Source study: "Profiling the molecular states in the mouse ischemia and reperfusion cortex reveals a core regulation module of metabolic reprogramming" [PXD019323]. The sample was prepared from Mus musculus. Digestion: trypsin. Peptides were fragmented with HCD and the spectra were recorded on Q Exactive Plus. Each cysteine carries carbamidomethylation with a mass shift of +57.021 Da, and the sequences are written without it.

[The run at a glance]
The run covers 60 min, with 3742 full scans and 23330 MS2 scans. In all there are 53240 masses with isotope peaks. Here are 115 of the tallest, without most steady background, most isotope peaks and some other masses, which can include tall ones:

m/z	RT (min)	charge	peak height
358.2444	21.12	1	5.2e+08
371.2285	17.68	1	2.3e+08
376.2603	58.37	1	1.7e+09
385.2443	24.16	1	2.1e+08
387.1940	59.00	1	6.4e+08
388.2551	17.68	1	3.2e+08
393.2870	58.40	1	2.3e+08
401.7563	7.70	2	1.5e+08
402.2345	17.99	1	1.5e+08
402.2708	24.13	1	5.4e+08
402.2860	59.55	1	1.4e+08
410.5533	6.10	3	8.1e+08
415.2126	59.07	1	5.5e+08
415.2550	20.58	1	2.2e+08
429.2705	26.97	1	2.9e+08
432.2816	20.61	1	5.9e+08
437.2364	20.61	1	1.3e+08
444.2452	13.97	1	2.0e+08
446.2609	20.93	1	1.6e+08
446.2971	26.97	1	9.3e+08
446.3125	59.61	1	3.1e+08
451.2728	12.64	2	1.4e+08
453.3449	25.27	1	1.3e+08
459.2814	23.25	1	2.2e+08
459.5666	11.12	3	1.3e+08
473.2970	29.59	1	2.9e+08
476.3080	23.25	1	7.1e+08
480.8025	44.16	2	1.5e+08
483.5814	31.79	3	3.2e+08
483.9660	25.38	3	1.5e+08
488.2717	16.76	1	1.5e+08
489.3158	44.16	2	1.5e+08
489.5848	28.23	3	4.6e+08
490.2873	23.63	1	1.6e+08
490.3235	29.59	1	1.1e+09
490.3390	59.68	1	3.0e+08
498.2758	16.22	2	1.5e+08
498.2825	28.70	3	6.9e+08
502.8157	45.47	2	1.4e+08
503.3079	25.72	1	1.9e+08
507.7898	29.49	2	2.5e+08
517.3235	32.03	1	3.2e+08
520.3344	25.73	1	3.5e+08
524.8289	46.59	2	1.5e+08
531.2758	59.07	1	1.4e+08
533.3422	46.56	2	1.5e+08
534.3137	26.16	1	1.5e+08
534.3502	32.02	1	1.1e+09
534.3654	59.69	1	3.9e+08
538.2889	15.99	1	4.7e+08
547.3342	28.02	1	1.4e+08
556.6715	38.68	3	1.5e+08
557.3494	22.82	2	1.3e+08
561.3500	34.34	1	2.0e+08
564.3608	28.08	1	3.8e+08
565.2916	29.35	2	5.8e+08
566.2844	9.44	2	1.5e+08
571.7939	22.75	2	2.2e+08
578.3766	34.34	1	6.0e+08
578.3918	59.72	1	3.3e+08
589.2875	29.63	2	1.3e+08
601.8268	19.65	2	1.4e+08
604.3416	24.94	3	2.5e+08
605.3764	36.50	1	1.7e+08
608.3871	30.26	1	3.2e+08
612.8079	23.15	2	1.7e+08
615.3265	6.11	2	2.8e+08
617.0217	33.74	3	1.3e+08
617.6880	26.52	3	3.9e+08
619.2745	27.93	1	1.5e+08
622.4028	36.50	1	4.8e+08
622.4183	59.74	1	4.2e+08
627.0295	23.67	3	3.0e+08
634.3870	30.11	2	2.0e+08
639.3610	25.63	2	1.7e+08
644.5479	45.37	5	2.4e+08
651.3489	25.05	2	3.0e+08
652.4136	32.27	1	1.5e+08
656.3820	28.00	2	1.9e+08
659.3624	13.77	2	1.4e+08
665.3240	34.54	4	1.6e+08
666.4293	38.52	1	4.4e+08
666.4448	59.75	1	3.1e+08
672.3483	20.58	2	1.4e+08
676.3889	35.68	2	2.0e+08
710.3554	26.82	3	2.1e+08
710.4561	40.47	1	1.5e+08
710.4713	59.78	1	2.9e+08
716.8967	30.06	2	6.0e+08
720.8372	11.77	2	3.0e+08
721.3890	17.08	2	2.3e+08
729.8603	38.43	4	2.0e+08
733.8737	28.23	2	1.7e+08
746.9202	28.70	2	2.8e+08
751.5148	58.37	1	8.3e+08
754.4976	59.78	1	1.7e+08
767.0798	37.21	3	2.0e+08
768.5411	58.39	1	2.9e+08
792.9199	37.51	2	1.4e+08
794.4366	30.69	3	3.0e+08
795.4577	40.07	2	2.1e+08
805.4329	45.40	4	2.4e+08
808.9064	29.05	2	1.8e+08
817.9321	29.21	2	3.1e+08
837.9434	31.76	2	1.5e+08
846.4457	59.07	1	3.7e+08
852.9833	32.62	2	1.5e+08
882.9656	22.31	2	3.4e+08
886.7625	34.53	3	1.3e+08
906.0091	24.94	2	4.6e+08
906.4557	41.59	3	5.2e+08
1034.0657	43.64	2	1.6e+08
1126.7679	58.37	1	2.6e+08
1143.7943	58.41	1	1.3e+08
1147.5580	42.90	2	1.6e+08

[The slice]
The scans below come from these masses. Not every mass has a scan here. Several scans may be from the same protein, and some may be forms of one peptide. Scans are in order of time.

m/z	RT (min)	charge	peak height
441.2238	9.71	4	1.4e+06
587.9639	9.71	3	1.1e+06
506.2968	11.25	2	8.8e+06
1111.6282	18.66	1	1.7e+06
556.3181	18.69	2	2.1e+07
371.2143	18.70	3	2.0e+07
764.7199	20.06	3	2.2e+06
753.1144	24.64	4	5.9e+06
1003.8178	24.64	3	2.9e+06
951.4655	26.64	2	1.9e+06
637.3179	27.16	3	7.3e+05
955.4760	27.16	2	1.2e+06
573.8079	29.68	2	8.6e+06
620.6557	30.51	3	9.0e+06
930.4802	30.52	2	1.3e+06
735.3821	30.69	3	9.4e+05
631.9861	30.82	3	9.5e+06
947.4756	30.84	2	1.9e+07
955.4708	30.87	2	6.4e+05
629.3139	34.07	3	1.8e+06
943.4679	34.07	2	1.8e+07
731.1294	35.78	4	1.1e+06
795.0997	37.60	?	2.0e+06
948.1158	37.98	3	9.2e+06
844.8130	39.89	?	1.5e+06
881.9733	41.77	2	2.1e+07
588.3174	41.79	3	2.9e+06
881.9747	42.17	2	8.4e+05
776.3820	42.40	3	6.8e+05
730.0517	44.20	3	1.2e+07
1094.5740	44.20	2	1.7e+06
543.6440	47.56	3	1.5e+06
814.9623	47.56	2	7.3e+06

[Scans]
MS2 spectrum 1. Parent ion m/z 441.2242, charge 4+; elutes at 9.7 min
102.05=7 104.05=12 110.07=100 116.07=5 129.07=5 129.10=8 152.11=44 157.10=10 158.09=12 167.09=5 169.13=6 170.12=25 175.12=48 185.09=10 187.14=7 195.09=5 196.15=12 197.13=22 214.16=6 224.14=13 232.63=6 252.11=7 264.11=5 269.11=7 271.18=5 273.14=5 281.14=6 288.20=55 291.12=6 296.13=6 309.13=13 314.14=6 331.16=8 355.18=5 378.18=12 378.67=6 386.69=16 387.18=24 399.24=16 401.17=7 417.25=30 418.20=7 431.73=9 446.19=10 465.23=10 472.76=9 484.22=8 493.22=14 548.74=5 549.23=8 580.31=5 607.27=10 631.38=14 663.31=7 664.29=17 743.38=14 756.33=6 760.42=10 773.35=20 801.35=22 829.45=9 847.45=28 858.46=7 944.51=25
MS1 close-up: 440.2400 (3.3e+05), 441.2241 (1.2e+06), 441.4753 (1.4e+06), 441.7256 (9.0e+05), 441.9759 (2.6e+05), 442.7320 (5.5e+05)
Possible sequences:
1. QLMHNGHPSEK[hydroxyisobutyryl]EIR	fairly high
From: Spectrin beta chain, non-erythrocytic 1 (Sptbn1, Q62261)
Marked peaks: 175.12 is y1+ +R, 288.20 is y2+ +I, 417.25 is y3+ +E, 631.38 is y4+ +K[hydroxyisobutyryl], 760.42 is y5+ +E, 847.45 is y6+ +S, 944.51 is y7+ +P, 472.76 is y7++, 158.09 is y1-NH3+, 271.18 is y2-NH3+, 399.24 is y3-H2O+, 829.45 is y6-H2O+, 224.14 is b2-H2O+, 355.18 is b3-H2O+, 493.22 is b4-NH3+, 663.31 is b6-H2O+, 664.29 is b6-NH3+, 801.35 is b7-NH3+, 401.17 is b7-NH3++, 214.16 is a2+, 157.10 is int PS-CO, 167.09 is int GH-CO, 185.09 is int PS, 195.09 is int GH, 252.11 is int HN, 269.11 is int MH, 296.13 is int PSE-H2O, 309.13 is int HNG, 314.14 is int PSE, 446.19 is int HNGH, 102.05 is immonium E, 104.05 is immonium M, 110.07 is immonium H

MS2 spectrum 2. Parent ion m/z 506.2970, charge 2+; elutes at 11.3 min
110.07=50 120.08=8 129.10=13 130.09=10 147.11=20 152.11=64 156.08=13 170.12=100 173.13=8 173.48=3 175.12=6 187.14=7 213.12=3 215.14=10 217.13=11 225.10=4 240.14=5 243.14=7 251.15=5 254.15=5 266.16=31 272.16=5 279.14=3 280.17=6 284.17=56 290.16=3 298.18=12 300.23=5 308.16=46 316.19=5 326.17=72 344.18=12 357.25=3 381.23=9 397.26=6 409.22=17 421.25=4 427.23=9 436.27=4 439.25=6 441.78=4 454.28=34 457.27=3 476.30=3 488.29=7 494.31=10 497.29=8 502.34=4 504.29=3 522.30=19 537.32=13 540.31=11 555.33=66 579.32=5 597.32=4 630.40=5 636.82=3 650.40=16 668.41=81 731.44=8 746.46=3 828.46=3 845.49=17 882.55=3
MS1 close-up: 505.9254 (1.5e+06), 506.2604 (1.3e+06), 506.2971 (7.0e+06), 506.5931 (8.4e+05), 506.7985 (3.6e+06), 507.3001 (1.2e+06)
Possible sequences:
1. EK[hydroxyisobutyryl]LTGLHK	fairly high
From: Spectrin beta chain, non-erythrocytic 1 (Sptbn1, Q62261)
Marked peaks: 147.11 is y1+ +K, 284.17 is y2+ +H, 397.26 is y3+ +L, 454.28 is y4+ +G, 555.33 is y5+ +T, 668.41 is y6+ +L, 441.78 is y7++ +K[hydroxyisobutyryl], 344.18 is b2+ +EK[hydroxyisobutyryl], 457.27 is b3+ +L, 129.10 is y1-H2O+, 130.09 is y1-NH3+, 266.16 is y2-H2O+, 436.27 is y4-H2O+, 537.32 is y5-H2O+, 650.40 is y6-H2O+, 326.17 is b2-H2O+, 439.25 is b3-H2O+, 597.32 is b5-H2O+, 316.19 is a2+, 497.29 is precursor-H2O++, 187.14 is int LT-CO, 215.14 is int LT, 251.15 is int LH, 254.15 is int LTG-H2O, 272.16 is int LTG, 409.22 is int TGLH, 110.07 is immonium H

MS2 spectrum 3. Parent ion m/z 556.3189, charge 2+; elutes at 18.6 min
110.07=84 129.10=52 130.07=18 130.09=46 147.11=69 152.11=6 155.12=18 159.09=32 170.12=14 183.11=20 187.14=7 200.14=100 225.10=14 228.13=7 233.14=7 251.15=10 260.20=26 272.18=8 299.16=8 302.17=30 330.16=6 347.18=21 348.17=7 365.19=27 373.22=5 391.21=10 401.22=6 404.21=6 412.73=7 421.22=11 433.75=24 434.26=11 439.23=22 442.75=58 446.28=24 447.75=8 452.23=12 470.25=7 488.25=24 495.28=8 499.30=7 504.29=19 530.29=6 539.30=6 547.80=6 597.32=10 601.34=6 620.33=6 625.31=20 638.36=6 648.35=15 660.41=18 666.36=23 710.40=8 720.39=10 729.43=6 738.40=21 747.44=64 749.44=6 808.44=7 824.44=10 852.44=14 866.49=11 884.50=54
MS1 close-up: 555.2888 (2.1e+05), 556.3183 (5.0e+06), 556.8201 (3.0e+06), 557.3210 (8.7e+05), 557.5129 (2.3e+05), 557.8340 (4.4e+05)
Possible sequences:
1. NLHSK[hydroxyisobutyryl]WLK	fairly high
From: Spectrin beta chain, non-erythrocytic 1 (Sptbn1, Q62261)
Marked peaks: 147.11 is y1+ +K, 260.20 is y2+ +L, 446.28 is y3+ +W, 660.41 is y4+ +K[hydroxyisobutyryl], 747.44 is y5+ +S, 884.50 is y6+ +H, 442.75 is y6++, 499.30 is y7++ +L, 228.13 is b2+ +NL, 365.19 is b3+ +H, 452.23 is b4+ +S, 666.36 is b5+ +K[hydroxyisobutyryl], 852.44 is b6+ +W, 129.10 is y1-H2O+, 130.09 is y1-NH3+, 729.43 is y5-H2O+, 866.49 is y6-H2O+, 433.75 is y6-H2O++, 347.18 is b3-H2O+, 348.17 is b3-NH3+, 648.35 is b5-H2O+, 200.14 is a2+, 638.36 is a5+, 824.44 is a6+, 547.80 is precursor-NH3++, 225.10 is int HS, 251.15 is int LH, 302.17 is int SK[hydroxyisobutyryl], 373.22 is int K[hydroxyisobutyryl]W-CO, 401.22 is int K[hydroxyisobutyryl]W, 421.22 is int HSK[hydroxyisobutyryl]-H2O, 439.23 is int HSK[hydroxyisobutyryl], 488.25 is int SK[hydroxyisobutyryl]W, 601.34 is int SK[hydroxyisobutyryl]WL, 625.31 is int HSK[hydroxyisobutyryl]W, 110.07 is immonium H, 159.09 is immonium W

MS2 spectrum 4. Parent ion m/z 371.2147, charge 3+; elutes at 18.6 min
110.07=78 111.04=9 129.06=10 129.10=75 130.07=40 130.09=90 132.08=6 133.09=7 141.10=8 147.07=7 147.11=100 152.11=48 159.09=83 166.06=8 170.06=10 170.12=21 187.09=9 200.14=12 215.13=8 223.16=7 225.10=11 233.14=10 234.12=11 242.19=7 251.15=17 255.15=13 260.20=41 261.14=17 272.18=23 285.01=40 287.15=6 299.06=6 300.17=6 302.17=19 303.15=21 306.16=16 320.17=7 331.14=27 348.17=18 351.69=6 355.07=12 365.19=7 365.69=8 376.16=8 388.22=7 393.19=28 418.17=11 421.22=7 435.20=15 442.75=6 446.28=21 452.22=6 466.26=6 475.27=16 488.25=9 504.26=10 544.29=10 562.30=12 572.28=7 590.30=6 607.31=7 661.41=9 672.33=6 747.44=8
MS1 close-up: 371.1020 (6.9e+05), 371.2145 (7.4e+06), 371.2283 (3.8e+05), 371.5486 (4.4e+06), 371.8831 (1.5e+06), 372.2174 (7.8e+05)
Same neutral mass as scan 3, in a different charge state and at about the same time. The peaks in common include scan 3's b3+, b4+, y1+, y2+, y3+, y5+ and y6++.
Possible sequences:
1. NLHSK[hydroxyisobutyryl]WLK	fairly high
From: Spectrin beta chain, non-erythrocytic 1 (Sptbn1, Q62261)
Marked peaks: 147.11 is y1+ +K, 260.20 is y2+ +L, 446.28 is y3+ +W, 747.44 is y5+ +SK[hydroxyisobutyryl], 442.75 is y6++ +H, 365.19 is b3+ +NLH, 452.22 is b4+ +S, 129.10 is y1-H2O+, 130.09 is y1-NH3+, 242.19 is y2-H2O+, 215.13 is y3-NH3++, 348.17 is b3-NH3+, 435.20 is b4-NH3+, 200.14 is a2+, 223.16 is int LH-CO, 225.10 is int HS, 251.15 is int LH, 272.18 is int WL-CO, 300.17 is int WL, 302.17 is int SK[hydroxyisobutyryl], 488.25 is int SK[hydroxyisobutyryl]W, 110.07 is immonium H, 159.09 is immonium W

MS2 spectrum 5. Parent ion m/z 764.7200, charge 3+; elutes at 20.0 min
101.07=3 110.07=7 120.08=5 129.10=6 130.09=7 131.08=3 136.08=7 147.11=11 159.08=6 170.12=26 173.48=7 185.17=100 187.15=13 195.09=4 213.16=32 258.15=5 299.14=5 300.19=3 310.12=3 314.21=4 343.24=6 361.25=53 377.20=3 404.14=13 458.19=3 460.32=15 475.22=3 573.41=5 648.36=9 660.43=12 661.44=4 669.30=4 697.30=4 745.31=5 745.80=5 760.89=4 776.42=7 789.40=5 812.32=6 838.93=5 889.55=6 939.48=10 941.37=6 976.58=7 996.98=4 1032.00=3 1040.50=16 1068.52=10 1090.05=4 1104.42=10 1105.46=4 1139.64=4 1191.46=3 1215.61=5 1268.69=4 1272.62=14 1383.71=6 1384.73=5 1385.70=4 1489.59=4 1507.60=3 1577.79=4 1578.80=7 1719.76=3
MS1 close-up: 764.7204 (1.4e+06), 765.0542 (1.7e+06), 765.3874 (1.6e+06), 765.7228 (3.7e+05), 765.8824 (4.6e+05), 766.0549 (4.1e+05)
Possible sequences:
1. IVSSNDVGHDEYSTQSLVK[hydroxyisobutyryl]K	fairly high
From: Spectrin beta chain, non-erythrocytic 1 (Sptbn1, Q62261)
Marked peaks: 147.11 is y1+ +K, 361.25 is y2+ +K[hydroxyisobutyryl], 460.32 is y3+ +V, 573.41 is y4+ +L, 660.43 is y5+ +S, 889.55 is y7+ +TQ, 976.58 is y8+ +S, 1139.64 is y9+ +Y, 1268.69 is y10+ +E, 1383.71 is y11+ +D, 760.89 is y12++ +H, 1577.79 is y13+ +G, 789.40 is y13++, 838.93 is y14++ +V, 996.98 is y17++ +SND, 1040.50 is y18++ +S, 1090.05 is y19++ +V, 213.16 is b2+ +IV, 300.19 is b3+ +S, 1719.76 is b16+, 129.10 is y1-H2O+, 130.09 is y1-NH3+, 343.24 is y2-H2O+, 1032.00 is y18-NH3++, 185.17 is a2+, 195.09 is int GH, 310.12 is int GHD, 314.21 is int VK[hydroxyisobutyryl], 101.07 is immonium Q, 110.07 is immonium H, 136.08 is immonium Y, 1578.80 is y13+ 13C

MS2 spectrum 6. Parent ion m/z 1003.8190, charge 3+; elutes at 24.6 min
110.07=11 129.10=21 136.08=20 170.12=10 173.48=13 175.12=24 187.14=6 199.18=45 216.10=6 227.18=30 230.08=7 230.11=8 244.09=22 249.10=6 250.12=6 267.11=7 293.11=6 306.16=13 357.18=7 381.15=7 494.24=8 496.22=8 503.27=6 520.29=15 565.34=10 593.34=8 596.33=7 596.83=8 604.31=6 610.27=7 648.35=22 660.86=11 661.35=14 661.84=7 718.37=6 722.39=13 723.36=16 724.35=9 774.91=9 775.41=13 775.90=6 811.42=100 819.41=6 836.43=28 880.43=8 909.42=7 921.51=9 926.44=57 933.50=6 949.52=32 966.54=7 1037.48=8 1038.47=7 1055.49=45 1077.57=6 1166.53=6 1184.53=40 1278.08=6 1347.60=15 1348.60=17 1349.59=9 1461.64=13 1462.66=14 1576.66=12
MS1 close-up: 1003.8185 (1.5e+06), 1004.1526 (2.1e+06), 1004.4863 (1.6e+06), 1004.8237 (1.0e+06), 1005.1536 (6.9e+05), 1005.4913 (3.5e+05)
Possible sequences:
1. LLTQHENIKNEIDNYEEDYQK[hydroxyisobutyryl]MR	fairly high
From: Spectrin beta chain, non-erythrocytic 1 (Sptbn1, Q62261)
Marked peaks: 175.12 is y1+ +R, 306.16 is y2+ +M, 520.29 is y3+ +K[hydroxyisobutyryl], 648.35 is y4+ +Q, 811.42 is y5+ +Y, 926.44 is y6+ +D, 1055.49 is y7+ +E, 1184.53 is y8+ +E, 1347.60 is y9+ +Y, 1461.64 is y10+ +N, 1576.66 is y11+ +D, 227.18 is b2+ +LL, 593.34 is b5+ +TQH, 722.39 is b6+ +E, 836.43 is b7+ +N, 949.52 is b8+ +I, 596.33 is b10++ +KN, 660.86 is b11++ +E, 774.91 is b13++ +ID, 503.27 is y3-NH3+, 909.42 is y6-NH3+, 1037.48 is y7-H2O+, 1038.47 is y7-NH3+, 1166.53 is y8-H2O+, 819.41 is b7-NH3+, 199.18 is a2+, 565.34 is a5+, 921.51 is a8+, 216.10 is int EN-CO, 230.08 is int DN, 230.11 is int TQ, 244.09 is int EN, 249.10 is int HE-H2O, 267.11 is int HE, 293.11 is int YE, 357.18 is int ENI, 381.15 is int HEN, 494.24 is int HENI, 110.07 is immonium H, 136.08 is immonium Y, 775.41 is b13++ 13C, 1348.60 is y9+ 13C, 1462.66 is y10+ 13C

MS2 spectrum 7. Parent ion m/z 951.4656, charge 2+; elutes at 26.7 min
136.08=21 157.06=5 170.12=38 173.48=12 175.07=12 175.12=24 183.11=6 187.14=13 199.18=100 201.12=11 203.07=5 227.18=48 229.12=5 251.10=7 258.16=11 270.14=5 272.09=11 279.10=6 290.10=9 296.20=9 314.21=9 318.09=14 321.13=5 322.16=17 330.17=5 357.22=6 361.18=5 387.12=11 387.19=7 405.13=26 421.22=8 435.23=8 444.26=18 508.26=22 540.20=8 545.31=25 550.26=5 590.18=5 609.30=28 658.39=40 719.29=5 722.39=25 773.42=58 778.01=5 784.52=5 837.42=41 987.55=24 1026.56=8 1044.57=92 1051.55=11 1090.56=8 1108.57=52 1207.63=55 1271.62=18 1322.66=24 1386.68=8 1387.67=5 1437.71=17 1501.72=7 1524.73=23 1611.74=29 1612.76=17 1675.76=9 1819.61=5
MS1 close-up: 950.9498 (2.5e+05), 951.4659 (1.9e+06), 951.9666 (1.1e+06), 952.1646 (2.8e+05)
Possible sequences:
1. ILSSDDYGK[hydroxyisobutyryl]DLTSVM[Oxidation]R	fairly high
From: Spectrin beta chain, non-erythrocytic 1 (Sptbn1, Q62261)
Marked peaks: 175.12 is y1+ +R, 322.16 is y2+ +M[Oxidation], 421.22 is y3+ +V, 508.26 is y4+ +S, 609.30 is y5+ +T, 722.39 is y6+ +L, 837.42 is y7+ +D, 1051.55 is y8+ +K[hydroxyisobutyryl], 1108.57 is y9+ +G, 1271.62 is y10+ +Y, 1675.76 is y14+, 227.18 is b2+ +IL, 314.21 is b3+ +S, 258.16 is y2-CH4SO+, 444.26 is y4-CH4SO+, 545.31 is y5-CH4SO+, 658.39 is y6-CH4SO+, 773.42 is y7-CH4SO+, 987.55 is y8-CH4SO+, 1044.57 is y9-CH4SO+, 1090.56 is y9-H2O+, 1207.63 is y10-CH4SO+, 1322.66 is y11-CH4SO+, 1524.73 is y13-CH4SO+, 296.20 is b3-H2O+, 199.18 is a2+, 272.09 is int SSD-H2O, 290.10 is int SSD, 318.09 is int SDD, 330.17 is int DLT, 387.19 is int GK[hydroxyisobutyryl]D, 405.13 is int SSDD, 435.23 is int YGK[hydroxyisobutyryl], 136.08 is immonium Y

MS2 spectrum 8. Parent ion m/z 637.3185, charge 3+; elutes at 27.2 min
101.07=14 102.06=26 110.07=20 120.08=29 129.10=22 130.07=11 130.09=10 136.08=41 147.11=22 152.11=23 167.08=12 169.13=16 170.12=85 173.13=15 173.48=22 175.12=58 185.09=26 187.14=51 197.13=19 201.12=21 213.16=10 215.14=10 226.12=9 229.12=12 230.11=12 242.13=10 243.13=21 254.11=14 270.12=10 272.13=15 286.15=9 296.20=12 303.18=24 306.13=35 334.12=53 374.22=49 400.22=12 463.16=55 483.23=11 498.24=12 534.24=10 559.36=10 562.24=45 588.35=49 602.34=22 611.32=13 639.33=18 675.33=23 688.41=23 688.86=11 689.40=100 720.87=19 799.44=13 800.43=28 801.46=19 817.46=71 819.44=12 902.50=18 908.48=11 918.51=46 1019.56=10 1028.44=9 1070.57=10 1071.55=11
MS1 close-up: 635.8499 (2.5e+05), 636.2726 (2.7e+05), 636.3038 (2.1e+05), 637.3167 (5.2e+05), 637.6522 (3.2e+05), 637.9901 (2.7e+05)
Possible sequences:
1. M[Oxidation]WEVLESTTQTK[hydroxyisobutyryl]AQR	fairly high
From: Spectrin beta chain, non-erythrocytic 1 (Sptbn1, Q62261)
Marked peaks: 175.12 is y1+ +R, 303.18 is y2+ +Q, 374.22 is y3+ +A, 588.35 is y4+ +K[hydroxyisobutyryl], 689.40 is y5+ +T, 817.46 is y6+ +Q, 918.51 is y7+ +T, 1019.56 is y8+ +T, 334.12 is b2+ +M[Oxidation]W, 463.16 is b3+ +E, 562.24 is b4+ +V, 675.33 is b5+ +L, 286.15 is y2-NH3+, 799.44 is y6-H2O+, 800.43 is y6-NH3+, 400.22 is y6-H2O++, 270.12 is b2-CH4SO+, 498.24 is b4-CH4SO+, 611.32 is b5-CH4SO+, 306.13 is a2+, 534.24 is a4+, 201.12 is int EV-CO, 213.16 is int VL, 215.14 is int LE-CO, 229.12 is int EV, 230.11 is int TQ, 243.13 is int LE, 101.07 is immonium Q, 102.06 is immonium E

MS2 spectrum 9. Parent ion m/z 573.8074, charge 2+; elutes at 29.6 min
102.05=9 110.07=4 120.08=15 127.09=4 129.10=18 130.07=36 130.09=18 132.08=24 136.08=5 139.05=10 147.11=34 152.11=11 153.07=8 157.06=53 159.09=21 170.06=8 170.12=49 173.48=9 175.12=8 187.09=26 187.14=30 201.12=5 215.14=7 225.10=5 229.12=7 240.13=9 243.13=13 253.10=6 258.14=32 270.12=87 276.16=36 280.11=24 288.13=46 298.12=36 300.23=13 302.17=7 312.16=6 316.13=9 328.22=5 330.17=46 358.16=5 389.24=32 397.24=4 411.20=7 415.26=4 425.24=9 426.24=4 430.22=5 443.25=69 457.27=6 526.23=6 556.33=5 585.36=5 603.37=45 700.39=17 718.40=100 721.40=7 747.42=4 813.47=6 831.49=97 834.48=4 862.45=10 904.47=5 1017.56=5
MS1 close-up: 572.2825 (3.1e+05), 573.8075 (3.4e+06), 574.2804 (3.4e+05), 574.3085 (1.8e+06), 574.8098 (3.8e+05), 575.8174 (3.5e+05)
Possible sequences:
1. EWLDK[hydroxyisobutyryl]IEK	fairly high
From: Spectrin beta chain, non-erythrocytic 1 (Sptbn1, Q62261)
Marked peaks: 147.11 is y1+ +K, 276.16 is y2+ +E, 389.24 is y3+ +I, 603.37 is y4+ +K[hydroxyisobutyryl], 718.40 is y5+ +D, 831.49 is y6+ +L, 1017.56 is y7+ +W, 316.13 is b2+ +EW, 129.10 is y1-H2O+, 130.09 is y1-NH3+, 258.14 is y2-H2O+, 585.36 is y4-H2O+, 700.39 is y5-H2O+, 813.47 is y6-H2O+, 298.12 is b2-H2O+, 411.20 is b3-H2O+, 526.23 is b4-H2O+, 102.05 is a1+, 288.13 is a2+, 201.12 is int LD-CO, 215.14 is int IE-CO, 229.12 is int LD, 243.13 is int IE, 300.23 is int K[hydroxyisobutyryl]I-CO, 302.17 is int DK[hydroxyisobutyryl]-CO, 328.22 is int K[hydroxyisobutyryl]I, 330.17 is int DK[hydroxyisobutyryl], 443.25 is int LDK[hydroxyisobutyryl], 457.27 is int K[hydroxyisobutyryl]IE, 556.33 is int LDK[hydroxyisobutyryl]I, 159.09 is immonium W

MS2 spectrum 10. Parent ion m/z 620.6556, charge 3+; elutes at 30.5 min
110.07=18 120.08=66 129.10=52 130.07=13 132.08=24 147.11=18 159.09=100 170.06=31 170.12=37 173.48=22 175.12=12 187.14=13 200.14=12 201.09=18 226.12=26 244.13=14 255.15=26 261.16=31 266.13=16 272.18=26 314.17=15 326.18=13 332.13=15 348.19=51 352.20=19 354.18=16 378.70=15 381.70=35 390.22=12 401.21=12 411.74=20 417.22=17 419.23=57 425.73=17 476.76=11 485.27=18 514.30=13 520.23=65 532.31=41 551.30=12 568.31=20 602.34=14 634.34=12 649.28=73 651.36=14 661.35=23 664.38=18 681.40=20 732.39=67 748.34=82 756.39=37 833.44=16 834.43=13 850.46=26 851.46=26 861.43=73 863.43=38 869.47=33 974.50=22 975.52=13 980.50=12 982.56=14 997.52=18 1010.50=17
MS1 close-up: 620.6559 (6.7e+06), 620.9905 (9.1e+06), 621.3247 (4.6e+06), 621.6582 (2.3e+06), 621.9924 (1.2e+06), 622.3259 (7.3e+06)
Possible sequences:
1. WLK[hydroxyisobutyryl]HQAFMAELASNK	fairly high
From: Spectrin beta chain, non-erythrocytic 1 (Sptbn1, Q62261)
Marked peaks: 147.11 is y1+ +K, 261.16 is y2+ +N, 348.19 is y3+ +S, 419.23 is y4+ +A, 532.31 is y5+ +L, 661.35 is y6+ +E, 732.39 is y7+ +A, 863.43 is y8+ +M, 1010.50 is y9+ +F, 514.30 is b3+ +WLK[hydroxyisobutyryl], 651.36 is b4+ +H, 326.18 is b4++, 390.22 is b5++ +Q, 850.46 is b6+ +A, 425.73 is b6++, 997.52 is b7+ +F, 129.10 is y1-H2O+, 244.13 is y2-NH3+, 401.21 is y4-H2O+, 634.34 is b4-NH3+, 381.70 is b5-NH3++, 417.22 is b6-NH3++, 980.50 is b7-NH3+, 272.18 is a2+, 201.09 is int AE, 266.13 is int HQ, 314.17 is int AEL, 332.13 is int MAE, 352.20 is int K[hydroxyisobutyryl]H, 551.30 is int K[hydroxyisobutyryl]HQA, 110.07 is immonium H, 120.08 is immonium F, 159.09 is immonium W, 851.46 is b6+ 13C

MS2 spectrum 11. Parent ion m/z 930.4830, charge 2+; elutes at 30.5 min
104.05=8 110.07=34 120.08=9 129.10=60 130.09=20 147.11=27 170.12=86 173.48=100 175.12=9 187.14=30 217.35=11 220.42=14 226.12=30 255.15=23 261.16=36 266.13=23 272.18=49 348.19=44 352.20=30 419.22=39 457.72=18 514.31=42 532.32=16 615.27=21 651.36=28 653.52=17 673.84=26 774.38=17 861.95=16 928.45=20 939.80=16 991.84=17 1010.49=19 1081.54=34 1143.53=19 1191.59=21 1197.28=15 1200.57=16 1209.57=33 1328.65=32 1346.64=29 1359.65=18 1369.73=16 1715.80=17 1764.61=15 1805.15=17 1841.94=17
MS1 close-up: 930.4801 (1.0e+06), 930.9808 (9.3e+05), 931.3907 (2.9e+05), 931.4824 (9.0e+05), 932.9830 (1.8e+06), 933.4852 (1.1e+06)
The same neutral mass as scan 10, at another charge and at about the same time. Recurring here: that scan's b3+, b4+, y1+, y2+, y3+, y4+, y5+ and y9+.
Possible sequences:
1. WLK[hydroxyisobutyryl]HQAFMAELASNK	fairly high
From: Spectrin beta chain, non-erythrocytic 1 (Sptbn1, Q62261)
Marked peaks: 147.11 is y1+ +K, 261.16 is y2+ +N, 348.19 is y3+ +S, 419.22 is y4+ +A, 532.32 is y5+ +L, 1010.49 is y9+, 1081.54 is y10+ +A, 1209.57 is y11+ +Q, 1346.64 is y12+ +H, 673.84 is y12++, 514.31 is b3+ +WLK[hydroxyisobutyryl], 651.36 is b4+ +H, 1328.65 is b10+, 129.10 is y1-H2O+, 130.09 is y1-NH3+, 1191.59 is y11-H2O+, 272.18 is a2+, 266.13 is int HQ, 352.20 is int K[hydroxyisobutyryl]H, 104.05 is immonium M, 110.07 is immonium H, 120.08 is immonium F

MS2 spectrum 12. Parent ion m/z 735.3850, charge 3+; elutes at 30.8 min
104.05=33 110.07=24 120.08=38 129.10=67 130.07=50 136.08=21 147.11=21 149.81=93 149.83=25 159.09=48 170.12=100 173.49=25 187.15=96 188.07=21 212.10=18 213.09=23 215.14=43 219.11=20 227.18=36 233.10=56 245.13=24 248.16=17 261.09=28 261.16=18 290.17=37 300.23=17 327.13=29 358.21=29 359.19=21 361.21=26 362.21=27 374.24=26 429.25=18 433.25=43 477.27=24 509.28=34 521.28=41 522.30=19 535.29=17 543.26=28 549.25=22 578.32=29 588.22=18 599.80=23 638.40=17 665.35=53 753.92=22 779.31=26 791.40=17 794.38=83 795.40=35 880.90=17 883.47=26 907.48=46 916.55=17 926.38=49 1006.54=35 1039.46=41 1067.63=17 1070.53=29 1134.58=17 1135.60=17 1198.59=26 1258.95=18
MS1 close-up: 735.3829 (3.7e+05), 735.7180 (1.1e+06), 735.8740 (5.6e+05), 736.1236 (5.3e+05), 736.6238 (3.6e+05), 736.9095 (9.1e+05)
Possible sequences:
1. LTGLHK[hydroxyisobutyryl]M[Oxidation]WEVLESTTQTK	fairly high
From: Spectrin beta chain, non-erythrocytic 1 (Sptbn1, Q62261)
Marked peaks: 147.11 is y1+ +K, 248.16 is y2+ +T, 477.27 is y4+ +TQ, 578.32 is y5+ +T, 665.35 is y6+ +S, 794.38 is y7+ +E, 907.48 is y8+ +L, 1006.54 is y9+ +V, 1135.60 is y10+ +E, 215.14 is b2+ +LT, 522.30 is b5+ +GLH, 883.47 is b7+ +K[hydroxyisobutyryl]M[Oxidation], 1198.59 is b9+ +WE, 599.80 is b9++, 129.10 is y1-H2O+, 358.21 is y3-H2O+, 359.19 is y3-NH3+, 187.15 is a2+, 104.05 is immonium M, 110.07 is immonium H, 159.09 is immonium W

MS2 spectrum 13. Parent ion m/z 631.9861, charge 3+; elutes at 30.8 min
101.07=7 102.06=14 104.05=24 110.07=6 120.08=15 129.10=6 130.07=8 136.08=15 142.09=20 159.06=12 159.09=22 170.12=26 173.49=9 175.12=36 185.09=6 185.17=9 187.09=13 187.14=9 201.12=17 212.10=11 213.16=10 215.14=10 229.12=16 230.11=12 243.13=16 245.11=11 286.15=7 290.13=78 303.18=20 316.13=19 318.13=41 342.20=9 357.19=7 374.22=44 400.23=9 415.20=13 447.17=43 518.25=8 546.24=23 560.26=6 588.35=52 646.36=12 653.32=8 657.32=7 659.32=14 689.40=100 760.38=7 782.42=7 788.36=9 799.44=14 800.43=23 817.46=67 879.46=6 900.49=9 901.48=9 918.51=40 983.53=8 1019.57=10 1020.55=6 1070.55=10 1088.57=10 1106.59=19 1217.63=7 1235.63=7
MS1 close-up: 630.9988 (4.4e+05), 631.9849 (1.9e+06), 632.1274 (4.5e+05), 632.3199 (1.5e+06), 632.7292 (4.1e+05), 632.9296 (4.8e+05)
Relative to scan 8, this peptide measures about 16.00 Da lighter. Recurring here: that scan's y1+, y2+, y3+, y4+, y5+, y6+, y7+ and y8+. Shifted by that mass: that scan's b2+ to 318.13, b3+ to 447.17, b4+ to 546.24, b5+ to 659.32.
Possible sequences:
1. MWEVLESTTQTK[hydroxyisobutyryl]AQR	fairly high
From: Spectrin beta chain, non-erythrocytic 1 (Sptbn1, Q62261)
Marked peaks: 175.12 is y1+ +R, 303.18 is y2+ +Q, 374.22 is y3+ +A, 588.35 is y4+ +K[hydroxyisobutyryl], 689.40 is y5+ +T, 817.46 is y6+ +Q, 918.51 is y7+ +T, 1019.57 is y8+ +T, 1106.59 is y9+ +S, 1235.63 is y10+ +E, 318.13 is b2+ +MW, 447.17 is b3+ +E, 546.24 is b4+ +V, 659.32 is b5+ +L, 788.36 is b6+ +E, 286.15 is y2-NH3+, 357.19 is y3-NH3+, 799.44 is y6-H2O+, 800.43 is y6-NH3+, 400.23 is y6-H2O++, 900.49 is y7-H2O+, 901.48 is y7-NH3+, 1088.57 is y9-H2O+, 1217.63 is y10-H2O+, 290.13 is a2+, 518.25 is a4+, 760.38 is a6+, 185.17 is int VL-CO, 201.12 is int EV-CO, 212.10 is int TQ-H2O, 213.16 is int VL, 215.14 is int LE-CO, 229.12 is int EV, 230.11 is int TQ, 243.13 is int LE, 316.13 is int WE, 342.20 is int EVL, 415.20 is int WEV, 101.07 is immonium Q, 102.06 is immonium E, 104.05 is immonium M, 159.09 is immonium W

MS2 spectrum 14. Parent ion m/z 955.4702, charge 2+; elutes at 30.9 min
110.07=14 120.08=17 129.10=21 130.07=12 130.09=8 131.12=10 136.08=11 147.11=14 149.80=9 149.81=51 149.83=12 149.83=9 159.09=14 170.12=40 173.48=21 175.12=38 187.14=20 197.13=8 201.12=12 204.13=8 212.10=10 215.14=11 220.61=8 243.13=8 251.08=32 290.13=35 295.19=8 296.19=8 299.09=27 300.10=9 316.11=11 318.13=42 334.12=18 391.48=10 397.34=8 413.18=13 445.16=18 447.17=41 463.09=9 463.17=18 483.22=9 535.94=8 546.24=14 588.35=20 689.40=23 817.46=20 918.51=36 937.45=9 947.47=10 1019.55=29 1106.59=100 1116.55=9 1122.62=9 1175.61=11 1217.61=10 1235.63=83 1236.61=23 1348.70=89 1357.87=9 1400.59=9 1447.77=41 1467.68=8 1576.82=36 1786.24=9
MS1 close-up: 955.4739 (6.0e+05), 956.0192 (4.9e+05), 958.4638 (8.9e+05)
The same neutral mass as scan 8, in a different charge state, but 4 min later. Recurring here: scan 8's b2+, b3+, y1+, y4+, y5+, y6+, y7+ and y8+.
Possible sequences:
1. M[Oxidation]WEVLESTTQTK[hydroxyisobutyryl]AQR	fairly high
From: Spectrin beta chain, non-erythrocytic 1 (Sptbn1, Q62261)
Marked peaks: 175.12 is y1+ +R, 588.35 is y4+ +K[hydroxyisobutyryl]AQ, 689.40 is y5+ +T, 817.46 is y6+ +Q, 918.51 is y7+ +T, 1019.55 is y8+ +T, 1106.59 is y9+ +S, 1235.63 is y10+ +E, 1348.70 is y11+ +L, 1447.77 is y12+ +V, 1576.82 is y13+ +E, 334.12 is b2+ +M[Oxidation]W, 463.17 is b3+ +E, 1217.61 is y10-H2O+, 316.11 is b2-H2O+, 445.16 is b3-H2O+, 215.14 is int LE-CO, 243.13 is int LE, 159.09 is immonium W

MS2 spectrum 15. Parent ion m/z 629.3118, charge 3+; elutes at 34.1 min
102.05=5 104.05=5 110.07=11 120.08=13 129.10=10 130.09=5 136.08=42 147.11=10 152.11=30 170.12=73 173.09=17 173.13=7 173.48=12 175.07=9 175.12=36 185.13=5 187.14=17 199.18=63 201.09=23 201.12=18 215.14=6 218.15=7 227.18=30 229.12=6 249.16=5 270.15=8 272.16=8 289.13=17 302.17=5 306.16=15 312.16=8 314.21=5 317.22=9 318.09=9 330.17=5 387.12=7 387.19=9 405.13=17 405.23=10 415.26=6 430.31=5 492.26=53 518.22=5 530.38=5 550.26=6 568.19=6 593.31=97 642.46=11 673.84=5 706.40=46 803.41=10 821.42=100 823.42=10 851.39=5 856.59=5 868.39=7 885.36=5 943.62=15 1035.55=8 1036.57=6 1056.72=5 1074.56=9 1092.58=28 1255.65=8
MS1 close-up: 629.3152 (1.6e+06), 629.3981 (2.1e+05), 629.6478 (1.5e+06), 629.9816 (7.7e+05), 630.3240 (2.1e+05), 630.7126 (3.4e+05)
Against scan 7, this peptide measures about 16.00 Da lighter. The peaks in common include scan 7's b2+, b3+ and y1+. Moved by the same mass: scan 7's y2+ to 306.16, y3+ to 405.23, y4+ to 492.26, y5+ to 593.31, y6+ to 706.40.
Possible sequences:
1. ILSSDDYGK[hydroxyisobutyryl]DLTSVMR	fairly high
From: Spectrin beta chain, non-erythrocytic 1 (Sptbn1, Q62261)
Marked peaks: 175.12 is y1+ +R, 306.16 is y2+ +M, 405.23 is y3+ +V, 492.26 is y4+ +S, 593.31 is y5+ +T, 706.40 is y6+ +L, 821.42 is y7+ +D, 1035.55 is y8+ +K[hydroxyisobutyryl], 1092.58 is y9+ +G, 1255.65 is y10+ +Y, 227.18 is b2+ +IL, 314.21 is b3+ +S, 851.39 is b8+, 289.13 is y2-NH3+, 803.41 is y7-H2O+, 1074.56 is y9-H2O+, 199.18 is a2+, 173.13 is int LS-CO, 175.07 is int SS, 187.14 is int LT-CO, 201.12 is int LS, 215.14 is int LT, 229.12 is int DL, 272.16 is int GK[hydroxyisobutyryl], 302.17 is int LTS, 318.09 is int SDD, 330.17 is int K[hydroxyisobutyryl]D, 387.19 is int GK[hydroxyisobutyryl]D, 405.13 is int SSDD, 104.05 is immonium M, 136.08 is immonium Y

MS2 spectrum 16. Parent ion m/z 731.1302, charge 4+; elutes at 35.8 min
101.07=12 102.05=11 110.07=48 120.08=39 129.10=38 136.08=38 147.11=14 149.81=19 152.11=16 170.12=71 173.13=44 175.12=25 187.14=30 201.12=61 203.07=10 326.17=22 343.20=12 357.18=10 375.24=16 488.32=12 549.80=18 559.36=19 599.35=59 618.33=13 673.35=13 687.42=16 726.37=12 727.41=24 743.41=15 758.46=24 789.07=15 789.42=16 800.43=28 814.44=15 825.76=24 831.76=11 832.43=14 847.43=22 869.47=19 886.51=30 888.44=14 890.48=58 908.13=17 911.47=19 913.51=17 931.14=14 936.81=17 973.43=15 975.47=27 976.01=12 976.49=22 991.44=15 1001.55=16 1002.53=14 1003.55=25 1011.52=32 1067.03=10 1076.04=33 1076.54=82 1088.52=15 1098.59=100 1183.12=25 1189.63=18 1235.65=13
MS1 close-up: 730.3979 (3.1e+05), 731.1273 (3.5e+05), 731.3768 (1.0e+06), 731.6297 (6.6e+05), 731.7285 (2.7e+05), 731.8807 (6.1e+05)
Possible sequences:
1. LSDLQK[hydroxyisobutyryl]EAEKLESEHPDQAQAILSR	fairly high
From: Spectrin beta chain, non-erythrocytic 1 (Sptbn1, Q62261)
Marked peaks: 175.12 is y1+ +R, 375.24 is y3+ +LS, 488.32 is y4+ +I, 559.36 is y5+ +A, 687.42 is y6+ +Q, 758.46 is y7+ +A, 886.51 is y8+ +Q, 1001.55 is y9+ +D, 1098.59 is y10+ +P, 549.80 is y10++, 1235.65 is y11+ +H, 618.33 is y11++, 726.37 is y13++ +SE, 847.43 is y15++ +LE, 911.47 is y16++ +K, 976.01 is y17++ +E, 1011.52 is y18++ +A, 1076.04 is y19++ +E, 1183.12 is y20++ +K[hydroxyisobutyryl], 789.07 is y20+++, 831.76 is y21+++ +Q, 936.81 is y24+++ +SDL, 201.12 is b2+ +LS, 1002.53 is y18-H2O++, 1067.03 is y19-H2O++, 173.13 is a2+, 203.07 is int SD, 343.20 is int QK[hydroxyisobutyryl], 357.18 is int DLQ, 101.07 is immonium Q, 102.05 is immonium E, 110.07 is immonium H, 1076.54 is y19++ 13C

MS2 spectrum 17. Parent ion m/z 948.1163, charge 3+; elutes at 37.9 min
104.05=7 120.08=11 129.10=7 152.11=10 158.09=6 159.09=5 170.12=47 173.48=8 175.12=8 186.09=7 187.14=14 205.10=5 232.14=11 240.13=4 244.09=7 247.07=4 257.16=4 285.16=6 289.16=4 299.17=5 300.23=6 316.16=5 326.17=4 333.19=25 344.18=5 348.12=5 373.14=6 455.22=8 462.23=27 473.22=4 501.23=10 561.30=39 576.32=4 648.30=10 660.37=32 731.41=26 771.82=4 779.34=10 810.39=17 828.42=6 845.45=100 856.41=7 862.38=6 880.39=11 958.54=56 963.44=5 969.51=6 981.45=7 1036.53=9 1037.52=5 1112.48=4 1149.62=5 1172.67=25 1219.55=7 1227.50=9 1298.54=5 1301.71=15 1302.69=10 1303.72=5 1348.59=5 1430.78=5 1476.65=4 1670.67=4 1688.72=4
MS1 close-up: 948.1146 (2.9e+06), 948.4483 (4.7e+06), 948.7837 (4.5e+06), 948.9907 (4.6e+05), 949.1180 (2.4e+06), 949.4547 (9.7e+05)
Possible sequences:
1. KQEDFMTTMDANEEK[hydroxyisobutyryl]INAVVETGR	fairly high
From: Spectrin beta chain, non-erythrocytic 1 (Sptbn1, Q62261)
Marked peaks: 175.12 is y1+ +R, 232.14 is y2+ +G, 333.19 is y3+ +T, 462.23 is y4+ +E, 561.30 is y5+ +V, 660.37 is y6+ +V, 731.41 is y7+ +A, 845.45 is y8+ +N, 958.54 is y9+ +I, 1172.67 is y10+ +K[hydroxyisobutyryl], 1301.71 is y11+ +E, 257.16 is b2+ +KQ, 501.23 is b4+ +ED, 648.30 is b5+ +F, 779.34 is b6+ +M, 880.39 is b7+ +T, 981.45 is b8+ +T, 1112.48 is b9+ +M, 1227.50 is b10+ +D, 1298.54 is b11+ +A, 1670.67 is b14+ +NEE, 158.09 is y1-NH3+, 316.16 is y3-NH3+, 828.42 is y8-NH3+, 240.13 is b2-NH3+, 862.38 is b7-H2O+, 963.44 is b8-H2O+, 186.09 is int AN, 244.09 is int NE, 247.07 is int MD, 285.16 is int NAV, 299.17 is int INA, 326.17 is int EK[hydroxyisobutyryl]-H2O, 344.18 is int EK[hydroxyisobutyryl], 348.12 is int TMD, 373.14 is int QED, 473.22 is int EEK[hydroxyisobutyryl], 104.05 is immonium M, 120.08 is immonium F

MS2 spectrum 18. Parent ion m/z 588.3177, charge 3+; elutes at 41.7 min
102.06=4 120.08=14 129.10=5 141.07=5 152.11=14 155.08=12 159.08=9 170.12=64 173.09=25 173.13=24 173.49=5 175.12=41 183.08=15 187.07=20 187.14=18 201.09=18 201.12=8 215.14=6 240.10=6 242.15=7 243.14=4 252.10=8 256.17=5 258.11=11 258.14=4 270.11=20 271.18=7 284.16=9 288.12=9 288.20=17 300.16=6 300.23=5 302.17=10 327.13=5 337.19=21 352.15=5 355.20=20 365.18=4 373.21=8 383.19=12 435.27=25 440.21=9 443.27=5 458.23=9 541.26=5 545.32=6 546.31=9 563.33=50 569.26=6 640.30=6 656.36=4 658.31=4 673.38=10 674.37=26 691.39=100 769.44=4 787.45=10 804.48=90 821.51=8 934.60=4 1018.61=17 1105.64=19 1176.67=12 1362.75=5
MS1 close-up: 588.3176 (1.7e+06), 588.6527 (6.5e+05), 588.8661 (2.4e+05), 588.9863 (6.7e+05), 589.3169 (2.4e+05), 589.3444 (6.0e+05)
Possible sequences:
1. EASLGEASK[hydroxyisobutyryl]LQQFLR	fairly high
From: Spectrin beta chain, non-erythrocytic 1 (Sptbn1, Q62261)
Marked peaks: 175.12 is y1+ +R, 288.20 is y2+ +L, 435.27 is y3+ +F, 563.33 is y4+ +Q, 691.39 is y5+ +Q, 804.48 is y6+ +L, 1018.61 is y7+ +K[hydroxyisobutyryl], 1105.64 is y8+ +S, 1176.67 is y9+ +A, 1362.75 is y11+ +GE, 201.09 is b2+ +EA, 288.12 is b3+ +S, 458.23 is b5+ +LG, 658.31 is b7+ +EA, 271.18 is y2-NH3+, 545.32 is y4-H2O+, 546.31 is y4-NH3+, 674.37 is y5-NH3+, 787.45 is y6-NH3+, 183.08 is b2-H2O+, 270.11 is b3-H2O+, 383.19 is b4-H2O+, 440.21 is b5-H2O+, 569.26 is b6-H2O+, 640.30 is b7-H2O+, 102.06 is a1+, 173.09 is a2+, 141.07 is int AS-H2O, 159.08 is int AS, 173.13 is int SL-CO, 187.07 is int GE, 201.12 is int SL, 240.10 is int GEA-H2O, 242.15 is int LQ, 258.11 is int GEA, 258.14 is int SLG, 284.16 is int SK[hydroxyisobutyryl]-H2O, 300.16 is int LGE, 302.17 is int SK[hydroxyisobutyryl], 355.20 is int ASK[hydroxyisobutyryl]-H2O, 373.21 is int ASK[hydroxyisobutyryl], 120.08 is immonium F

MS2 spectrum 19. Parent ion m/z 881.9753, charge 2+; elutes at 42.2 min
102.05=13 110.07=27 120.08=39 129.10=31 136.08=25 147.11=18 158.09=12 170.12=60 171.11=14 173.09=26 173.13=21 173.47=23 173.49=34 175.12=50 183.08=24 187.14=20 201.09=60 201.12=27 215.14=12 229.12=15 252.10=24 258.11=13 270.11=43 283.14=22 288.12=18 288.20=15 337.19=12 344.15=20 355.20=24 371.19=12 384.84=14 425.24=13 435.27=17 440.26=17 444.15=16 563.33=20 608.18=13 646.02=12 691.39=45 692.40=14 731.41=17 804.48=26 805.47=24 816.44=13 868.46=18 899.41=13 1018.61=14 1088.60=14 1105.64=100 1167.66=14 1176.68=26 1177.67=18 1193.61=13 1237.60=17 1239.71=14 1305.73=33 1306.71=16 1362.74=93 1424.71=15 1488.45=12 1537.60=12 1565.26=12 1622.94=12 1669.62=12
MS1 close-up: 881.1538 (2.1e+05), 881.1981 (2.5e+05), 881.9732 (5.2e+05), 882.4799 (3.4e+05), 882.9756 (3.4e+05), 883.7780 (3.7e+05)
The same neutral mass as scan 18, in a different charge state and at about the same time. Recurring here: scan 18's y3+, y4+, y5+, y6+, y7+, y8+, y9+ and y11+.
Possible sequences:
1. EASLGEASK[hydroxyisobutyryl]LQQFLR	fairly high
From: Spectrin beta chain, non-erythrocytic 1 (Sptbn1, Q62261)
Marked peaks: 175.12 is y1+ +R, 288.20 is y2+ +L, 435.27 is y3+ +F, 563.33 is y4+ +Q, 691.39 is y5+ +Q, 804.48 is y6+ +L, 1018.61 is y7+ +K[hydroxyisobutyryl], 1105.64 is y8+ +S, 1176.68 is y9+ +A, 1305.73 is y10+ +E, 1362.74 is y11+ +G, 201.09 is b2+ +EA, 288.12 is b3+ +S, 158.09 is y1-NH3+, 1088.60 is y8-NH3+, 183.08 is b2-H2O+, 270.11 is b3-H2O+, 102.05 is a1+, 173.09 is a2+, 171.11 is int LG, 173.13 is int SL-CO, 201.12 is int SL, 258.11 is int GEA, 371.19 is int LGEA, 120.08 is immonium F

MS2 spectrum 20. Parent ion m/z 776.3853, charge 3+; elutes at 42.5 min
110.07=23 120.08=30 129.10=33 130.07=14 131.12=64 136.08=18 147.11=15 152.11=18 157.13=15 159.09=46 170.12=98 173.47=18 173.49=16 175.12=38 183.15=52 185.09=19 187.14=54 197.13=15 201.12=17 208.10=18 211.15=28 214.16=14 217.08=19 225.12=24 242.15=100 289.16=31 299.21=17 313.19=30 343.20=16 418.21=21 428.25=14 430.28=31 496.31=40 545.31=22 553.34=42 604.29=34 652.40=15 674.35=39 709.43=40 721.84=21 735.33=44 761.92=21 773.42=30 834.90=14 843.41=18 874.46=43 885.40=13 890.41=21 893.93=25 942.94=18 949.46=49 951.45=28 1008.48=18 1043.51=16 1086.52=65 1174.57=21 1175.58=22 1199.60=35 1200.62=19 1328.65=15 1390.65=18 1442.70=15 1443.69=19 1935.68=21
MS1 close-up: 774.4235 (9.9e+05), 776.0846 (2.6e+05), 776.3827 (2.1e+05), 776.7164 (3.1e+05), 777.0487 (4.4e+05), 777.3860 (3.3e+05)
Possible sequences:
1. LQALDTGWNELHK[hydroxyisobutyryl]MWENR	fairly high
From: Spectrin beta chain, non-erythrocytic 1 (Sptbn1, Q62261)
Marked peaks: 175.12 is y1+ +R, 289.16 is y2+ +N, 418.21 is y3+ +E, 604.29 is y4+ +W, 735.33 is y5+ +M, 949.46 is y6+ +K[hydroxyisobutyryl], 1086.52 is y7+ +H, 1199.60 is y8+ +L, 1328.65 is y9+ +E, 1442.70 is y10+ +N, 721.84 is y10++, 843.41 is y12++ +GW, 893.93 is y13++ +T, 951.45 is y14++ +D, 1043.51 is y16++ +AL, 242.15 is b2+ +LQ, 313.19 is b3+ +A, 834.90 is y12-NH3++, 885.40 is y13-NH3++, 942.94 is y14-NH3++, 225.12 is b2-NH3+, 214.16 is a2+, 217.08 is int DT, 110.07 is immonium H, 159.09 is immonium W, 1443.69 is y10+ 13C

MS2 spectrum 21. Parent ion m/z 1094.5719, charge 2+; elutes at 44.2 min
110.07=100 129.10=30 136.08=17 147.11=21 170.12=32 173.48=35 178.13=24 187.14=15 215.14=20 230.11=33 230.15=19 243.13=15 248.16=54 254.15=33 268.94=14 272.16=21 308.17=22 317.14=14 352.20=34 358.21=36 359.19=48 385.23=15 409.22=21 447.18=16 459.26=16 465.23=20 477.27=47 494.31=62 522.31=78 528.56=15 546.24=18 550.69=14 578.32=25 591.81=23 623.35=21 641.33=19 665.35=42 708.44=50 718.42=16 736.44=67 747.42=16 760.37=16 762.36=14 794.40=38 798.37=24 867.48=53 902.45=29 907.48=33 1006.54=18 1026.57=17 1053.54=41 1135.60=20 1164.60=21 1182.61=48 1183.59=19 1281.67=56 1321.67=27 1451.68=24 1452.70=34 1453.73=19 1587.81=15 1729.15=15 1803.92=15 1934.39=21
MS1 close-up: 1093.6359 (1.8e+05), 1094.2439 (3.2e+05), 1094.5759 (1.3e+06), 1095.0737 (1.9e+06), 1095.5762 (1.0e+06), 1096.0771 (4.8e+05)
Relative to scan 12, the neutral mass is about 16.00 Da lighter. Shared peaks include that scan's y2+, y4+, y5+, y6+, y7+, y8+, y9+ and y10+. Moved by the same mass: scan 12's b7+ to 867.48, b9+ to 1182.61.
Possible sequences:
1. LTGLHK[hydroxyisobutyryl]MWEVLESTTQTK	fairly high
From: Spectrin beta chain, non-erythrocytic 1 (Sptbn1, Q62261)
Marked peaks: 147.11 is y1+ +K, 248.16 is y2+ +T, 477.27 is y4+ +TQ, 578.32 is y5+ +T, 665.35 is y6+ +S, 794.40 is y7+ +E, 907.48 is y8+ +L, 1006.54 is y9+ +V, 1135.60 is y10+ +E, 1321.67 is y11+ +W, 1452.70 is y12+ +M, 1803.92 is y14+ +HK[hydroxyisobutyryl], 902.45 is y14++, 215.14 is b2+ +LT, 272.16 is b3+ +G, 522.31 is b5+ +LH, 736.44 is b6+ +K[hydroxyisobutyryl], 867.48 is b7+ +M, 1053.54 is b8+ +W, 1182.61 is b9+ +E, 591.81 is b9++, 1281.67 is b10+ +V, 641.33 is b10++, 129.10 is y1-H2O+, 230.15 is y2-H2O+, 358.21 is y3-H2O+, 359.19 is y3-NH3+, 459.26 is y4-H2O+, 254.15 is b3-H2O+, 718.42 is b6-H2O+, 1164.60 is b9-H2O+, 187.14 is a2+, 494.31 is a5+, 708.44 is a6+, 230.11 is int TQ, 243.13 is int LE, 308.17 is int GLH, 352.20 is int HK[hydroxyisobutyryl], 409.22 is int TGLH, 546.24 is int MWEV, 110.07 is immonium H

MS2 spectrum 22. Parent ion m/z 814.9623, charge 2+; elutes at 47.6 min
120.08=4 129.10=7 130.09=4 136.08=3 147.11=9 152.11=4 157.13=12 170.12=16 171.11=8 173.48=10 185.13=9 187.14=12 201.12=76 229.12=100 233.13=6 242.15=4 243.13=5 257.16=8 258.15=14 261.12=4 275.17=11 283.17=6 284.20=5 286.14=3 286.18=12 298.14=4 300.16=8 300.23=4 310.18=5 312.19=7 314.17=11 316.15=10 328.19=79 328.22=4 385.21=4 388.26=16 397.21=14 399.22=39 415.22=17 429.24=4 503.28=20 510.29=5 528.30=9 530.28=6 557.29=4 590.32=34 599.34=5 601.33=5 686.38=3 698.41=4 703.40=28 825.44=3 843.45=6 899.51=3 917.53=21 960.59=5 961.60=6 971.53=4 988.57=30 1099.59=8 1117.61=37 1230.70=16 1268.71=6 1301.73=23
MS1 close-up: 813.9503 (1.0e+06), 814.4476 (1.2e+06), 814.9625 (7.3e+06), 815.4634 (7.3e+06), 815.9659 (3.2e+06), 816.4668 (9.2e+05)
Possible sequences:
1. DLVAIEAK[hydroxyisobutyryl]LSDLQK	fairly high
From: Spectrin beta chain, non-erythrocytic 1 (Sptbn1, Q62261)
Marked peaks: 147.11 is y1+ +K, 275.17 is y2+ +Q, 388.26 is y3+ +L, 503.28 is y4+ +D, 590.32 is y5+ +S, 703.40 is y6+ +L, 917.53 is y7+ +K[hydroxyisobutyryl], 988.57 is y8+ +A, 1117.61 is y9+ +E, 1230.70 is y10+ +I, 1301.73 is y11+ +A, 229.12 is b2+ +DL, 328.19 is b3+ +V, 399.22 is b4+ +A, 129.10 is y1-H2O+, 130.09 is y1-NH3+, 257.16 is y2-H2O+, 258.15 is y2-NH3+, 686.38 is y6-NH3+, 1099.59 is y9-H2O+, 310.18 is b3-H2O+, 201.12 is a2+, 157.13 is int AI-CO, 171.11 is int VA, 185.13 is int AI, 242.15 is int LQ, 243.13 is int IE, 284.20 is int LVA, 286.18 is int AK[hydroxyisobutyryl], 298.14 is int LSD-H2O, 300.23 is int K[hydroxyisobutyryl]L-CO, 314.17 is int AIE, 316.15 is int LSD, 328.22 is int K[hydroxyisobutyryl]L, 385.21 is int AIEA, 397.21 is int EAK[hydroxyisobutyryl]-H2O, 415.22 is int EAK[hydroxyisobutyryl], 429.24 is int LSDL, 528.30 is int IEAK[hydroxyisobutyryl], 530.28 is int K[hydroxyisobutyryl]LSD

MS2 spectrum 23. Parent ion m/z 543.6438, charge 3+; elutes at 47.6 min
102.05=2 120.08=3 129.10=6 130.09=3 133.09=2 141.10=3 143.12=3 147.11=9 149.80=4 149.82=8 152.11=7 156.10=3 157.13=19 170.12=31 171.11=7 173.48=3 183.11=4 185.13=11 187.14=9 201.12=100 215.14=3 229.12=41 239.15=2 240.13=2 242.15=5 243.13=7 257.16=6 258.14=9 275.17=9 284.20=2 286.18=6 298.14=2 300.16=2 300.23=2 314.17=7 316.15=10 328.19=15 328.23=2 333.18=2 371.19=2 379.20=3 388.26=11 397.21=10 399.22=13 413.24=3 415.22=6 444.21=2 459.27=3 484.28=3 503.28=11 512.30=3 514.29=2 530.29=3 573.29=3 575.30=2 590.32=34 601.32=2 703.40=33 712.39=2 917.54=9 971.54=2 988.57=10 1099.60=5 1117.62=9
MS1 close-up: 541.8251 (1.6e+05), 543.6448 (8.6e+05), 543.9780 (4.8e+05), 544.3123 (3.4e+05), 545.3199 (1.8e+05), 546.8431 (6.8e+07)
The same neutral mass as scan 22, in a different charge state and at about the same time. Shared peaks include that scan's y2+, y3+, y4+, y5+, y6+, y7+, y8+ and y9+.
Possible sequences:
1. DLVAIEAK[hydroxyisobutyryl]LSDLQK	fairly high
From: Spectrin beta chain, non-erythrocytic 1 (Sptbn1, Q62261)
Marked peaks: 147.11 is y1+ +K, 275.17 is y2+ +Q, 388.26 is y3+ +L, 503.28 is y4+ +D, 590.32 is y5+ +S, 703.40 is y6+ +L, 917.54 is y7+ +K[hydroxyisobutyryl], 459.27 is y7++, 988.57 is y8+ +A, 1117.62 is y9+ +E, 229.12 is b2+ +DL, 328.19 is b3+ +V, 399.22 is b4+ +A, 512.30 is b5+ +I, 712.39 is b7+ +EA, 129.10 is y1-H2O+, 130.09 is y1-NH3+, 257.16 is y2-H2O+, 258.14 is y2-NH3+, 573.29 is y5-NH3+, 971.54 is y8-NH3+, 1099.60 is y9-H2O+, 201.12 is a2+, 143.12 is int VA-CO, 157.13 is int AI-CO, 171.11 is int VA, 185.13 is int AI, 215.14 is int IE-CO, 242.15 is int LQ, 243.13 is int IE, 284.20 is int LVA, 286.18 is int AK[hydroxyisobutyryl], 298.14 is int LSD-H2O, 314.17 is int AIE, 316.15 is int LSD, 397.21 is int EAK[hydroxyisobutyryl]-H2O, 413.24 is int VAIE, 415.22 is int EAK[hydroxyisobutyryl], 444.21 is int SDLQ, 530.29 is int K[hydroxyisobutyryl]LSD, 102.05 is immonium E

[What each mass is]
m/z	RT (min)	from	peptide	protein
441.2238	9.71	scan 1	QLMHNGHPSEK[hydroxyisobutyryl]EIR	Sptbn1
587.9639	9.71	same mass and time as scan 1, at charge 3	QLMHNGHPSEK[hydroxyisobutyryl]EIR	Sptbn1
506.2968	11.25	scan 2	EK[hydroxyisobutyryl]LTGLHK	Sptbn1
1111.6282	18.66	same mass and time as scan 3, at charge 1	NLHSK[hydroxyisobutyryl]WLK	Sptbn1
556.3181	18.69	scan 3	NLHSK[hydroxyisobutyryl]WLK	Sptbn1
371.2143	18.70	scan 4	NLHSK[hydroxyisobutyryl]WLK	Sptbn1
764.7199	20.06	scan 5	IVSSNDVGHDEYSTQSLVK[hydroxyisobutyryl]K	Sptbn1
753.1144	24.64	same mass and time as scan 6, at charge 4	LLTQHENIKNEIDNYEEDYQK[hydroxyisobutyryl]MR	Sptbn1
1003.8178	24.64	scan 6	LLTQHENIKNEIDNYEEDYQK[hydroxyisobutyryl]MR	Sptbn1
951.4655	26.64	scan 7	ILSSDDYGK[hydroxyisobutyryl]DLTSVM[Oxidation]R	Sptbn1
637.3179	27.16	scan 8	M[Oxidation]WEVLESTTQTK[hydroxyisobutyryl]AQR	Sptbn1
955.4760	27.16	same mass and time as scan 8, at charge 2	M[Oxidation]WEVLESTTQTK[hydroxyisobutyryl]AQR	Sptbn1
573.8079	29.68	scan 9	EWLDK[hydroxyisobutyryl]IEK	Sptbn1
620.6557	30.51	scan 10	WLK[hydroxyisobutyryl]HQAFMAELASNK	Sptbn1
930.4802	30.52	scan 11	WLK[hydroxyisobutyryl]HQAFMAELASNK	Sptbn1
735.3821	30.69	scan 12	LTGLHK[hydroxyisobutyryl]M[Oxidation]WEVLESTTQTK	Sptbn1
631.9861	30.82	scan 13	MWEVLESTTQTK[hydroxyisobutyryl]AQR	Sptbn1
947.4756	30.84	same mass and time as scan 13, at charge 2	MWEVLESTTQTK[hydroxyisobutyryl]AQR	Sptbn1
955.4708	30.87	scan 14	M[Oxidation]WEVLESTTQTK[hydroxyisobutyryl]AQR	Sptbn1
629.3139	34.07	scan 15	ILSSDDYGK[hydroxyisobutyryl]DLTSVMR	Sptbn1
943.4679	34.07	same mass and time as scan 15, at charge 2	ILSSDDYGK[hydroxyisobutyryl]DLTSVMR	Sptbn1
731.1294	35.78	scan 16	LSDLQK[hydroxyisobutyryl]EAEKLESEHPDQAQAILSR	Sptbn1
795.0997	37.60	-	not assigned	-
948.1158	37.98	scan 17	KQEDFMTTMDANEEK[hydroxyisobutyryl]INAVVETGR	Sptbn1
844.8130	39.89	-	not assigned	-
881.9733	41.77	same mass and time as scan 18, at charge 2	EASLGEASK[hydroxyisobutyryl]LQQFLR	Sptbn1
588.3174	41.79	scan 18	EASLGEASK[hydroxyisobutyryl]LQQFLR	Sptbn1
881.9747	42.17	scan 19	EASLGEASK[hydroxyisobutyryl]LQQFLR	Sptbn1
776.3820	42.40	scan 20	LQALDTGWNELHK[hydroxyisobutyryl]MWENR	Sptbn1
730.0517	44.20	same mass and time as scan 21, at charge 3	LTGLHK[hydroxyisobutyryl]MWEVLESTTQTK	Sptbn1
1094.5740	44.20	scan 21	LTGLHK[hydroxyisobutyryl]MWEVLESTTQTK	Sptbn1
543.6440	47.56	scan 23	DLVAIEAK[hydroxyisobutyryl]LSDLQK	Sptbn1
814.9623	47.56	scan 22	DLVAIEAK[hydroxyisobutyryl]LSDLQK	Sptbn1

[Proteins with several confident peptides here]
- Scans 1, 2, 3, 4, 5, 6, 7, 8, 9, 10, 11, 12, 13, 14, 15, 16, 17, 18, 19, 20, 21, 22 and 23: 15 peptides of Spectrin beta chain, non-erythrocytic 1 (Sptbn1, Q62261). These scans cover residues 660-675, 766-785, 914-927, 1004-1036, 1055-1069, 1100-1122, 1144-1161, 1210-1233, 1308-1335 and 1353-1375 of its 2363 residues.